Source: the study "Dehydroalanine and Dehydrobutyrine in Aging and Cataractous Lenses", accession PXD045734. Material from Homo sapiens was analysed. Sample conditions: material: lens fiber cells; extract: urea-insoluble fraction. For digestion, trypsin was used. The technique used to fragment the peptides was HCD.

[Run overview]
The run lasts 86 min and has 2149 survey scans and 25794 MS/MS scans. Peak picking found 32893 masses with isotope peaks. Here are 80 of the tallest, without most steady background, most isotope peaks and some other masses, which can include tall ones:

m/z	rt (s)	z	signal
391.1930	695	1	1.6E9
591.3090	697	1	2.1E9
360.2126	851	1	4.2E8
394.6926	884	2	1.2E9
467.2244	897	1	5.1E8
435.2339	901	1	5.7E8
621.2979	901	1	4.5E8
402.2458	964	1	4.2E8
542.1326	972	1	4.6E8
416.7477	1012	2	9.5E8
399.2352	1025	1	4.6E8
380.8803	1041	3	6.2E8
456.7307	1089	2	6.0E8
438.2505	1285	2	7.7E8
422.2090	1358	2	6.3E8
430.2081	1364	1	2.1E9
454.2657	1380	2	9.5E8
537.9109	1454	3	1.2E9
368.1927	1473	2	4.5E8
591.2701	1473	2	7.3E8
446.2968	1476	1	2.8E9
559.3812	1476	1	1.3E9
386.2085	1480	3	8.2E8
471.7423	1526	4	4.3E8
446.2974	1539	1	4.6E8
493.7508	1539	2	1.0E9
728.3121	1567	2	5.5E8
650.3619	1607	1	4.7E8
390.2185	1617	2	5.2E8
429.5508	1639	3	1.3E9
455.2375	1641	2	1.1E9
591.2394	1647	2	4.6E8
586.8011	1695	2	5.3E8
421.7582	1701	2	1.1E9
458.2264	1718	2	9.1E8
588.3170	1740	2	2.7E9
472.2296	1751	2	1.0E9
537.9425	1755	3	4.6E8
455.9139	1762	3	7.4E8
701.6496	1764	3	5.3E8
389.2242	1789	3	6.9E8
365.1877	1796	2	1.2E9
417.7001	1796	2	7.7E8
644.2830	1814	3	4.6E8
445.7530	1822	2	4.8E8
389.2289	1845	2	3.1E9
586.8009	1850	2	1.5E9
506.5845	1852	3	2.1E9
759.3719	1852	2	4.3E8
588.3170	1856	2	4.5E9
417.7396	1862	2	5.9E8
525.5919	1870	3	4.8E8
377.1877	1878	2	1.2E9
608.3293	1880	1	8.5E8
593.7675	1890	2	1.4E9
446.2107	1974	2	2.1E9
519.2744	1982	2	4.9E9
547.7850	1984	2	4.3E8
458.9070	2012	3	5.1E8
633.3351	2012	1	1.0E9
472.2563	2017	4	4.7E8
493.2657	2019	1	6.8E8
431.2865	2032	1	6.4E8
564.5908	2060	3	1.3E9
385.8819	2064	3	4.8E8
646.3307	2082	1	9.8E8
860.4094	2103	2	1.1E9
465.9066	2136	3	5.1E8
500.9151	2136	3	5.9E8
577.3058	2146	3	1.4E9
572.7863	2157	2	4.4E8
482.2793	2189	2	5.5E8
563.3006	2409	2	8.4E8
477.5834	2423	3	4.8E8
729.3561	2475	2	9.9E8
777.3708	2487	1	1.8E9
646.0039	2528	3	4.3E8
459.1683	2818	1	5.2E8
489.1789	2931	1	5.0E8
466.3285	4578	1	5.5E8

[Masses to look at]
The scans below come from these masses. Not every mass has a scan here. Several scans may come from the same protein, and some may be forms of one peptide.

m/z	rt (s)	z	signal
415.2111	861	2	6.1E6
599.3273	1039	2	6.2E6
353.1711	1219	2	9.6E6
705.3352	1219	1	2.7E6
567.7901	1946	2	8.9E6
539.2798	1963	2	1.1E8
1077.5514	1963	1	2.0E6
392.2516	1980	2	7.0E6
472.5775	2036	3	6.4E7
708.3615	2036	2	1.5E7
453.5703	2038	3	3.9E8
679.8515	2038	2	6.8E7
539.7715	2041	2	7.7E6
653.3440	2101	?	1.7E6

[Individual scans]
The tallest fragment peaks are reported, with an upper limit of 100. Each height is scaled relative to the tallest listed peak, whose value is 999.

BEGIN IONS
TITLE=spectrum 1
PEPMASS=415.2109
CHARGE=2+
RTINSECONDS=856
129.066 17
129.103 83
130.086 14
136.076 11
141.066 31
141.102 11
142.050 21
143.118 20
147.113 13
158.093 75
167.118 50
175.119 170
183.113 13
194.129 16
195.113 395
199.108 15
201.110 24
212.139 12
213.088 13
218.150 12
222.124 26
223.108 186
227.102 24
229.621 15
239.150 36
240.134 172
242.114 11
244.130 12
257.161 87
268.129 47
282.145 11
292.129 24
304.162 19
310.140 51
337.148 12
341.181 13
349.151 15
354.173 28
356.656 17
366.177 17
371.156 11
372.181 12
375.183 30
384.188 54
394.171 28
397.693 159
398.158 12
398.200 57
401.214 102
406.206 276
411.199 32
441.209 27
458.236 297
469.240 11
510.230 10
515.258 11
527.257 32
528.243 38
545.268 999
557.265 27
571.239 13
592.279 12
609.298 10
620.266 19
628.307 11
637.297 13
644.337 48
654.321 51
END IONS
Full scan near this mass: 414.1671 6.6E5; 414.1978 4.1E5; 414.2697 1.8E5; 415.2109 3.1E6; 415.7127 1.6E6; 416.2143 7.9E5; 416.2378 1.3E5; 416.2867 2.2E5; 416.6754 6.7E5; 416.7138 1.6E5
Peptide call: (cam)-QVSGPER
Estimated probability: 90%
Runners-up: none close
Assignments: a1 (158.093), y1 (175.119), int PE-CO (199.108), int PE (227.102), y4^2 (229.621), int SGP (242.114), int VSG (244.130), a2 (257.161), b2-NH3 (268.129), y2 (304.162), int VSGP (341.181), int SGPE (371.156), y3-NH3 (384.188), y3 (401.214), parent-H2O^2 (406.206), b4-H2O (411.199), y4-NH3 (441.209), y4 (458.236), y5-H2O (527.257), y5-NH3 (528.243), y5 (545.268), b6-H2O (637.297), y6 (644.337)

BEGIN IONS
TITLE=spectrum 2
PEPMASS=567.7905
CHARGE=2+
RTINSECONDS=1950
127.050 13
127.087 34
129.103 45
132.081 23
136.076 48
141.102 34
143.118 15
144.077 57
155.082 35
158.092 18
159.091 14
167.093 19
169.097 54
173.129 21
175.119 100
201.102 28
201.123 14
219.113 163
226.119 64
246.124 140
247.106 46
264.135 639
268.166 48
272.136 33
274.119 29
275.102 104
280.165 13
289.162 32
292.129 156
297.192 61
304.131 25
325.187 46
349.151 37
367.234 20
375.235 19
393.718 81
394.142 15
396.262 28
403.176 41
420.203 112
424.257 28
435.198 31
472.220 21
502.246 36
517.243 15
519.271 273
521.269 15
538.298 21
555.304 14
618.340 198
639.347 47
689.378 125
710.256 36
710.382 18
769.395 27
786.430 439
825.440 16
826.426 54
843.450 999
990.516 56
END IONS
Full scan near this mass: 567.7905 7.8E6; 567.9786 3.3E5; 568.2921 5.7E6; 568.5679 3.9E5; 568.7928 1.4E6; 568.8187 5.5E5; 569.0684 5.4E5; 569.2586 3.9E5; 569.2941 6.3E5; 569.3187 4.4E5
Peptide call: (cam)-SFGPAVVMNR
Estimated probability: 75%
Runners-up: none close
Assignments: int GP-CO (127.087), int PA-CO (141.102), int GP (155.082), y1-NH3 (158.092), int PA (169.097), y1 (175.119), int GPA (226.119), a2 (264.135), int PAV (268.166), y2-NH3 (272.136), b2-H2O (274.119), y2 (289.162), b2 (292.129), int GPAV (325.187), b3 (349.151), int PAVV (367.234), y7^2 (393.718), y3-NH3 (403.176), y3 (420.203), y4-NH3 (502.246), b5 (517.243), y4 (519.271), y5 (618.340), y6 (689.378), y7 (786.430), y8-NH3 (826.426), y8 (843.450), y9 (990.516)

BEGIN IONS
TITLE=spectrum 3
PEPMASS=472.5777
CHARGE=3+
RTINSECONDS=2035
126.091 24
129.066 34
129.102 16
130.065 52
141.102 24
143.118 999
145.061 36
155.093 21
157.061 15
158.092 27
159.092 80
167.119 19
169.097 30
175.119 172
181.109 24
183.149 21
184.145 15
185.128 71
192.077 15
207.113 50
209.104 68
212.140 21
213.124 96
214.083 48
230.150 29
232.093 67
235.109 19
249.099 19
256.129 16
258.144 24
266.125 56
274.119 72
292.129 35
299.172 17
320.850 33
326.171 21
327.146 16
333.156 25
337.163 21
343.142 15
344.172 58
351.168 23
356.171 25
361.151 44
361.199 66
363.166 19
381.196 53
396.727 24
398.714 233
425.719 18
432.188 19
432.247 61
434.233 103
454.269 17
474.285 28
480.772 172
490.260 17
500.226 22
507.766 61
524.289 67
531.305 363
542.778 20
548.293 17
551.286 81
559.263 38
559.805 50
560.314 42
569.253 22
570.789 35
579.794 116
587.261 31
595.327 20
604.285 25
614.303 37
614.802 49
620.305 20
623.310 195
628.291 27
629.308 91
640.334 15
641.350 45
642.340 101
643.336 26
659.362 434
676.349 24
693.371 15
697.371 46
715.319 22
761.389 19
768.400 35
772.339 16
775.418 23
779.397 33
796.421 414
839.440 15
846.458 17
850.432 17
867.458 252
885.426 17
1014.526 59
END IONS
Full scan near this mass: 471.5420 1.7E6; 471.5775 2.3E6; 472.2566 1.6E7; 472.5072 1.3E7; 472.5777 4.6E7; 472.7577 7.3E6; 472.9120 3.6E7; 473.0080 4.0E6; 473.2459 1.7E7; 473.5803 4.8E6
Peptide call: (cam)-LSGSFAHQGLWR
Estimated probability: 90%
Runners-up: none close
Assignments: a1 (143.118), int SG (145.061), y1-NH3 (158.092), imm(W) (159.092), y1 (175.119), int AH-CO (181.109), int SF-CO (207.113), int AH (209.104), int SGS-H2O (214.083), a2 (230.150), int SGS (232.093), int SF (235.109), b2 (258.144), int HQ (266.125), int GSF-H2O (274.119), int GSF (292.129), int QGL (299.172), int AHQ (337.163), y2-NH3 (344.172), int FAH (356.171), y2 (361.199), int GSFA (363.166), y6^2 (398.714), y7-NH3^2 (425.719), y7^2 (434.233), y3 (474.285), y8^2 (507.766), y4 (531.305), y9^2 (551.286), y10-H2O^2 (570.789), y10^2 (579.794), y11-H2O^2 (614.303), y11-NH3^2 (614.802), b6 (620.305), y11^2 (623.310), y5-NH3 (642.340), y5 (659.362), y6-NH3 (779.397), y6 (796.421), y7-NH3 (850.432), y7 (867.458), b8 (885.426), y8 (1014.526)

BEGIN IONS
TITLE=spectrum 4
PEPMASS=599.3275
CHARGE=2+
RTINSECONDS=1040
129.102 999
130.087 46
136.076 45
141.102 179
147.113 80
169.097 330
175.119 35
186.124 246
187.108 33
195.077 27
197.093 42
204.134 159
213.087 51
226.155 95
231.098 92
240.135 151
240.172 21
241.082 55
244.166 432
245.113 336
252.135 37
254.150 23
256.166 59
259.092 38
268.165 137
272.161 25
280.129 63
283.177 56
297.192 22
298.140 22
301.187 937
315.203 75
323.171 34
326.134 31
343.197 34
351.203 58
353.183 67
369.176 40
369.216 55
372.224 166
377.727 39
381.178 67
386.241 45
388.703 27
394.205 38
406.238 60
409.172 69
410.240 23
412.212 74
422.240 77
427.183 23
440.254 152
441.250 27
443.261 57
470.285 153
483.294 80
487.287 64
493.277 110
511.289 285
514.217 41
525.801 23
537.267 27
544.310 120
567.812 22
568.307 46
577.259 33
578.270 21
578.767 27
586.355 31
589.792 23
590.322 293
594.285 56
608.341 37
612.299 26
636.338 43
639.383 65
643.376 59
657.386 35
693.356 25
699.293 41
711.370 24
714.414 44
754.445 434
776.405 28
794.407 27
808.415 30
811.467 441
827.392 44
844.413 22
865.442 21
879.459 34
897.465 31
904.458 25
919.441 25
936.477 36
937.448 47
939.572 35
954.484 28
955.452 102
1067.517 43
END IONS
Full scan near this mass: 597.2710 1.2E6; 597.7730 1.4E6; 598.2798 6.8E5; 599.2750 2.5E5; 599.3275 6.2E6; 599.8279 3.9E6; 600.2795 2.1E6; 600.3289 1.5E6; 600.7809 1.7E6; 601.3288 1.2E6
Peptide call: EEK(cam)PAVTAAPK
Estimated probability: 55%
Runners-up: none close
Assignments: y1-H2O (129.102), y1-NH3 (130.087), y1 (147.113), y2-H2O (226.155), a2 (231.098), int AAP (240.135), b2-H2O (241.082), y2 (244.166), int AVT-H2O (254.150), b2 (259.092), int PAV (268.165), int AVT (272.161), y3-H2O (297.192), b5-NH3^2 (298.140), y3 (315.203), int AVTA (343.197), y4-NH3 (369.216), y8^2 (377.727), y4 (386.241), b3-NH3 (427.183), int PAVTA (440.254), y9^2 (470.285), y5 (487.287), int PAVTAA (511.289), y10-H2O^2 (525.801), y6 (586.355), parent-H2O^2 (590.322), b5-H2O (594.285), b5 (612.299), y7-H2O (639.383), y7 (657.386), b6-H2O (693.356), b6 (711.370), y8 (754.445), b7-H2O (794.407), b8-H2O (865.442), b9-H2O (936.477), y9 (939.572), b9 (954.484)

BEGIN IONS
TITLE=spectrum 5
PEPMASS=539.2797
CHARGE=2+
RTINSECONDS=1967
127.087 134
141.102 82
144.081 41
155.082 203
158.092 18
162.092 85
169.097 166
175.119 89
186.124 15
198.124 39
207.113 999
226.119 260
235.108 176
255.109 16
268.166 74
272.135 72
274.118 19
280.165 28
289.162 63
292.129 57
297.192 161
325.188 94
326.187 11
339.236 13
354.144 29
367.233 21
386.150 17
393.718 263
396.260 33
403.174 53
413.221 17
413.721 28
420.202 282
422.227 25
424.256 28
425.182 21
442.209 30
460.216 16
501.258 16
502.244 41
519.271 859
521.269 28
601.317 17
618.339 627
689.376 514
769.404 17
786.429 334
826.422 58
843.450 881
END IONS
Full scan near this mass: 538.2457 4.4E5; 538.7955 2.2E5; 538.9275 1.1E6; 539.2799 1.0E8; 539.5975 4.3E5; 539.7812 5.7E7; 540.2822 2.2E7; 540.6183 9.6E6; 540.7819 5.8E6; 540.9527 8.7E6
Peptide call: SFGPAVVMNR
Estimated probability: 99%
Runners-up: none close
Assignments: int GP-CO (127.087), int PA-CO (141.102), int GP (155.082), y1-NH3 (158.092), int PA (169.097), y1 (175.119), a2 (207.113), int GPA (226.119), b2 (235.108), int PAV (268.166), y2-NH3 (272.135), b3-H2O (274.118), y2 (289.162), b3 (292.129), int GPAV (325.188), int PAVV (367.233), y7^2 (393.718), y3-NH3 (403.174), y3 (420.202), y8^2 (422.227), b5-H2O (442.209), b5 (460.216), y4-H2O (501.258), y4-NH3 (502.244), y4 (519.271), y5-NH3 (601.317), y5 (618.339), y6 (689.376), y7-NH3 (769.404), y7 (786.429), y8-NH3 (826.422), y8 (843.450)

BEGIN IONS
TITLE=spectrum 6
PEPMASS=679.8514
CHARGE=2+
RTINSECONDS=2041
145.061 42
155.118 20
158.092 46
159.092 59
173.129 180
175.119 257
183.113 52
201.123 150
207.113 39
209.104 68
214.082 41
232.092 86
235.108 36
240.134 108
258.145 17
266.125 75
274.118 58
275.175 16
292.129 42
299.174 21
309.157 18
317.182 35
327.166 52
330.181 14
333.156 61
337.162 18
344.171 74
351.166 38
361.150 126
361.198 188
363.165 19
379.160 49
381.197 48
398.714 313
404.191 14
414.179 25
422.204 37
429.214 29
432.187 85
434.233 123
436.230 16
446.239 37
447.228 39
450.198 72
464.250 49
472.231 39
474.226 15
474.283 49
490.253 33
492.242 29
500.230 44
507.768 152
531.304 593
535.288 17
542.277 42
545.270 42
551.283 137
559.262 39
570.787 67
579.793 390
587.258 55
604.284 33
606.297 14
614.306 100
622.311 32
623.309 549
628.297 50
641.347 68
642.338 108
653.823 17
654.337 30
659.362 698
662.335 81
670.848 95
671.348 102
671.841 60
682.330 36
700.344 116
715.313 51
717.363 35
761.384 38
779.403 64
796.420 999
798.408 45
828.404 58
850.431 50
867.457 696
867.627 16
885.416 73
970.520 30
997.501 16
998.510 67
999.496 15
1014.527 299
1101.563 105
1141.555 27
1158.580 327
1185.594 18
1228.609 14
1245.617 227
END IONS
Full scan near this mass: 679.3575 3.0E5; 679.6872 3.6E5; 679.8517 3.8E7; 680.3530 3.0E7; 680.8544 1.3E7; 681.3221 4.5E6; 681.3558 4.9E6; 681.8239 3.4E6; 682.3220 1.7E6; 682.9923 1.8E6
Compared with scan 3, the neutral mass is about 57.02 Da lighter. Shared peaks include scan 3's y6^2, y7, y7^2, y8, y8^2, y9^2, y10^2 and y11^2. Shifted by that mass: scan 3's b2 to 201.123, b8 to 828.404.
Peptide call: LSGSFAHQGLWR
Estimated probability: 99%
Runners-up: none close
Assignments: int SG (145.061), y1-NH3 (158.092), imm(W) (159.092), a2 (173.129), y1 (175.119), b2-H2O (183.113), b2 (201.123), int SF-CO (207.113), int AH (209.104), int SGS-H2O (214.082), int SGS (232.092), int SF (235.108), b3-H2O (240.134), b3 (258.145), int HQ (266.125), int GSF-H2O (274.118), int GSF (292.129), int QGL (299.174), b4-H2O (327.166), int AHQ (337.162), y2-NH3 (344.171), y2 (361.198), int GSFA (363.165), int SGSF (379.160), y6^2 (398.714), y7^2 (434.233), int HQGL (436.230), a5 (464.250), y3 (474.283), b5 (492.242), y8^2 (507.768), y4 (531.304), y9-H2O^2 (542.277), b6-H2O (545.270), y9^2 (551.283), y10-H2O^2 (570.787), y10^2 (579.793), y11-H2O^2 (614.306), y11^2 (623.309), y5-NH3 (642.338), y5 (659.362), parent-H2O^2 (670.848), parent-H2O^2 isotope (671.348), b7-H2O (682.330), b7 (700.344), y6 (796.420), b8 (828.404), y7-NH3 (850.431), y7 (867.457), b9 (885.416), y8-NH3 (997.501), b10 (998.510), y8 (1014.527), y9 (1101.563), y10-NH3 (1141.555), y10 (1158.580), y11 (1245.617)

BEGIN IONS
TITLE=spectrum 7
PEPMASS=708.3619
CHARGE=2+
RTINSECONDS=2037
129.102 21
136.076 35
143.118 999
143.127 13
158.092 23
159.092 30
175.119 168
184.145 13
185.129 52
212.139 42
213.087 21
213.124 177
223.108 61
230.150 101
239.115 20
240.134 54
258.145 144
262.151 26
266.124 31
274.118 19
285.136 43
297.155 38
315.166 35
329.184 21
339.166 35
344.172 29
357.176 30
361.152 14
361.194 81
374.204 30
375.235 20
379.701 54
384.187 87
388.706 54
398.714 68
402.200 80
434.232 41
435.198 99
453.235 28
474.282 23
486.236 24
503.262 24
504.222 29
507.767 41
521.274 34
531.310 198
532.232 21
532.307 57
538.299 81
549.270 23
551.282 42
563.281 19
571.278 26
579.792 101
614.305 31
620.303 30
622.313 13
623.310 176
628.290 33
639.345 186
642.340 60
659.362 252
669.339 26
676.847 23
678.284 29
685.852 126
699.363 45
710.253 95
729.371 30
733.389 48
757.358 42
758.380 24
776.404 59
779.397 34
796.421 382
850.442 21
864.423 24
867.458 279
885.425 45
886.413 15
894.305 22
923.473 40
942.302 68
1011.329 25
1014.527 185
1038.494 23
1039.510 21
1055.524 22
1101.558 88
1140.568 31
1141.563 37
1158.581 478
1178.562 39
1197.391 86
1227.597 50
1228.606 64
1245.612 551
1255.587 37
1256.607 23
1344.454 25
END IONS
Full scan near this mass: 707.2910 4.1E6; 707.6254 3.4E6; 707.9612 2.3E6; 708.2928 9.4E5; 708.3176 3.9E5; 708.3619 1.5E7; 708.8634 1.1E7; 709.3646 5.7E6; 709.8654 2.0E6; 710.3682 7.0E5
Same neutral mass as scan 3, in a different charge state and at about the same time. The peaks in common include that scan's y6^2, y7, y7^2, y8, y8^2, y9^2, y10^2 and y11^2.
Peptide call: (cam)-LSGSFAHQGLWR
Estimated probability: 60%
Runners-up: none close
Assignments: a1 (143.118), y1-NH3 (158.092), imm(W) (159.092), y1 (175.119), a2 (230.150), b2-H2O (240.134), b2 (258.145), int HQ (266.124), b3-H2O (297.155), b3 (315.166), y2-NH3 (344.172), y2 (361.194), a4 (374.204), b4-H2O (384.187), y6^2 (398.714), b4 (402.200), y7^2 (434.232), y3 (474.282), y8^2 (507.767), a5 (521.274), b5 (549.270), y9^2 (551.282), y10-NH3^2 (571.278), y10^2 (579.792), y11-H2O^2 (614.305), b6 (620.303), y11^2 (623.310), y5-NH3 (642.340), y5 (659.362), parent-H2O^2 (699.363), a7 (729.371), b7 (757.358), y6-NH3 (779.397), y6 (796.421), y7 (867.458), b8 (885.425), y8 (1014.527), b10-NH3 (1038.494), b10 (1055.524), y9 (1101.558), y10-H2O (1140.568), y10-NH3 (1141.563), y10 (1158.581), y11-H2O (1227.597), y11-H2O isotope (1228.606), y11 (1245.612)

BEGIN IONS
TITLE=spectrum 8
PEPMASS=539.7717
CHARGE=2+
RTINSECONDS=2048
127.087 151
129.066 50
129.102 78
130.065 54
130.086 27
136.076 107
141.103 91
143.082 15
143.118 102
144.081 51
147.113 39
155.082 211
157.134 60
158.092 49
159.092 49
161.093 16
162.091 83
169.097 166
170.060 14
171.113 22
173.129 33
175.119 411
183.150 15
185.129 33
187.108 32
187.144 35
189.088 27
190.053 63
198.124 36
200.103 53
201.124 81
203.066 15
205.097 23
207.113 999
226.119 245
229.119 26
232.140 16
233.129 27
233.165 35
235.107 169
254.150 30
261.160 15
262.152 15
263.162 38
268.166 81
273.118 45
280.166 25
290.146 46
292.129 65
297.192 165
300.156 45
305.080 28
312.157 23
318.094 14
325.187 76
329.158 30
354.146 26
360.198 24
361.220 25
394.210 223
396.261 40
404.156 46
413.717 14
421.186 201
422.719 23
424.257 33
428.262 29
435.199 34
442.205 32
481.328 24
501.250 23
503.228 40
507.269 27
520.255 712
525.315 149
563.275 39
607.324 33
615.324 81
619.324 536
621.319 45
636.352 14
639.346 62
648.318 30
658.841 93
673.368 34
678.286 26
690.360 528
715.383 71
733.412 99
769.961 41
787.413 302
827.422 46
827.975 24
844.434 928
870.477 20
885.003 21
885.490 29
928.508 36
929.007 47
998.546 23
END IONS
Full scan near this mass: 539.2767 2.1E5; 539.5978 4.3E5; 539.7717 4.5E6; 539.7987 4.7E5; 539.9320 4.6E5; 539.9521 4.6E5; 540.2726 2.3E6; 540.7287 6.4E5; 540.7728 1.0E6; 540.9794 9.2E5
Against scan 5, the neutral mass is about 0.98 Da heavier. Shared peaks include that scan's b2, b3 and y1. Moved by the same mass: scan 5's y2 to 290.146, y3 to 421.186, y4 to 520.255, y5 to 619.324, y6 to 690.360.
Peptide call: SFGPAVVMN(deam)R
Estimated probability: 99%
Runners-up: none close
Assignments: int GP-CO (127.087), int PA-CO (141.103), int AV-CO (143.118), int GP (155.082), y1-NH3 (158.092), int PA (169.097), int AV (171.113), y1 (175.119), int FG (205.097), a2 (207.113), int GPA (226.119), b2 (235.107), int PAV (268.166), y2-NH3 (273.118), y2 (290.146), b3 (292.129), int GPAV (325.187), y7^2 (394.210), y3-NH3 (404.156), y3 (421.186), y8^2 (422.719), b5-H2O (442.205), y4-NH3 (503.228), y4 (520.255), y5 (619.324), y6 (690.360), y7 (787.413), y8 (844.434)

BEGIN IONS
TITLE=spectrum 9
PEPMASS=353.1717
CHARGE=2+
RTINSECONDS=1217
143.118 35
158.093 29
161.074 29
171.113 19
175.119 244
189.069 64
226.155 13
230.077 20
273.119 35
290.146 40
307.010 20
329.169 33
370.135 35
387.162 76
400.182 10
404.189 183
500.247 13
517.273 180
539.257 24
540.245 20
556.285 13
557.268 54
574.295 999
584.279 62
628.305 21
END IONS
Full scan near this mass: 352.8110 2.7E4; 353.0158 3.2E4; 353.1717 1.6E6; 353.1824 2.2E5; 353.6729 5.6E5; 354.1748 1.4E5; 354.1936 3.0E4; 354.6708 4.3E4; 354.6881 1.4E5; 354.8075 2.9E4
Peptide call: MGASSPR
Estimated probability: 90%
Runners-up: none close
Assignments: y1-NH3 (158.093), a2 (161.074), y1 (175.119), b2 (189.069), y5-NH3 (500.247), y5 (517.273), y6-H2O (556.285), y6-NH3 (557.268), y6 (574.295)

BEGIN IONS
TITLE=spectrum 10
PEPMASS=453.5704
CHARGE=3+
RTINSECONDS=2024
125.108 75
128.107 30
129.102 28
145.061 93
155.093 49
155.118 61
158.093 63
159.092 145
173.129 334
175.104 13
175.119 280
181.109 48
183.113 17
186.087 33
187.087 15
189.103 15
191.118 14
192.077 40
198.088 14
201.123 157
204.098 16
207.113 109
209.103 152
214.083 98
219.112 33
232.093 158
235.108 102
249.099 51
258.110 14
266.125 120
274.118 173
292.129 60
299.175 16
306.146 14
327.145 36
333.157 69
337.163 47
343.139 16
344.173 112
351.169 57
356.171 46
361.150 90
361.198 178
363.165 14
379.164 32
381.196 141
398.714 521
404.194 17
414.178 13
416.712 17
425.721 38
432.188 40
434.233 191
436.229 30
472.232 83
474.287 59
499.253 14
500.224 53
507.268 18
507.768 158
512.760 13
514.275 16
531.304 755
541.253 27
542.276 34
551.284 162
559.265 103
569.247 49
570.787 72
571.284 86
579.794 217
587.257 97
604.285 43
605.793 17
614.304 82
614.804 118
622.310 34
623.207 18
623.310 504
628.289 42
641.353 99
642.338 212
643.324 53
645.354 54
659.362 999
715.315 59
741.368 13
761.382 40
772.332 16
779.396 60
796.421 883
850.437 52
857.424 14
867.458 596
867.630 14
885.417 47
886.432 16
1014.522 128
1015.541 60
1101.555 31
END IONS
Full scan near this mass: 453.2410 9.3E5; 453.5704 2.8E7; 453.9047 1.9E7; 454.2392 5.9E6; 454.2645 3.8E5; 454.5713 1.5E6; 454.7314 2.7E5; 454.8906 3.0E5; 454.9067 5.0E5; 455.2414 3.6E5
Same neutral mass as scan 6, at another charge and at about the same time. Recurring here: scan 6's y7, y7^2, y8, y8^2, y9, y9^2, y10^2 and y11^2.
Peptide call: LSGSFAHQGLWR
Estimated probability: 99%
Runners-up: none close
Assignments: int SG (145.061), y1-NH3 (158.093), imm(W) (159.092), a2 (173.129), y1 (175.119), int AH-CO (181.109), b2-H2O (183.113), int QG (186.087), int FA-CO (191.118), b2 (201.123), int SF-CO (207.113), int AH (209.103), int SGS-H2O (214.083), int FA (219.112), int SGS (232.093), int SF (235.108), int HQ (266.125), int GSF-H2O (274.118), int GSF (292.129), int SFA (306.146), int AHQ (337.163), y2-NH3 (344.173), int FAH (356.171), y2 (361.198), int GSFA (363.165), int SGSF (379.164), y6^2 (398.714), y7-NH3^2 (425.721), y7^2 (434.233), int HQGL (436.229), y3 (474.287), y8-NH3^2 (499.253), y8^2 (507.768), y4-NH3 (514.275), y4 (531.304), y9-H2O^2 (542.276), y9^2 (551.284), y10-H2O^2 (570.787), y10-NH3^2 (571.284), y10^2 (579.794), y11-H2O^2 (614.304), y11-H2O^2 isotope (614.804), y11^2 (623.310), y5-NH3 (642.338), y5 (659.362), y6-NH3 (779.396), y6 (796.421), y7-NH3 (850.437), a9 (857.424), y7 (867.458), b9 (885.417), y8 (1014.522), y9 (1101.555)

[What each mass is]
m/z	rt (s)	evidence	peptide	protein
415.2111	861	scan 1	(cam)-QVSGPER	CRYAB
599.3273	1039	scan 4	EEK(cam)PAVTAAPK (uncertain)	CRYAB, if the peptide is right
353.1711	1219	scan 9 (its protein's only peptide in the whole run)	MGASSPR	CR1 (rests on one peptide)
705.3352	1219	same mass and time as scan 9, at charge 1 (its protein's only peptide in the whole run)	MGASSPR	CR1 (rests on one peptide)
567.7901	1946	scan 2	(cam)-SFGPAVVMNR (uncertain)	AQP5, if the peptide is right
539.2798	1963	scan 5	SFGPAVVMNR	AQP5
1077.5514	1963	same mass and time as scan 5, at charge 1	SFGPAVVMNR	AQP5
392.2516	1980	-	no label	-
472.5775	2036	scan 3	(cam)-LSGSFAHQGLWR	LIM2
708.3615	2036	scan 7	(cam)-LSGSFAHQGLWR (uncertain)	LIM2, if the peptide is right
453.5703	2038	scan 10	LSGSFAHQGLWR	LIM2
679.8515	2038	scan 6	LSGSFAHQGLWR	LIM2
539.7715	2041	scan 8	SFGPAVVMN(deam)R	AQP5
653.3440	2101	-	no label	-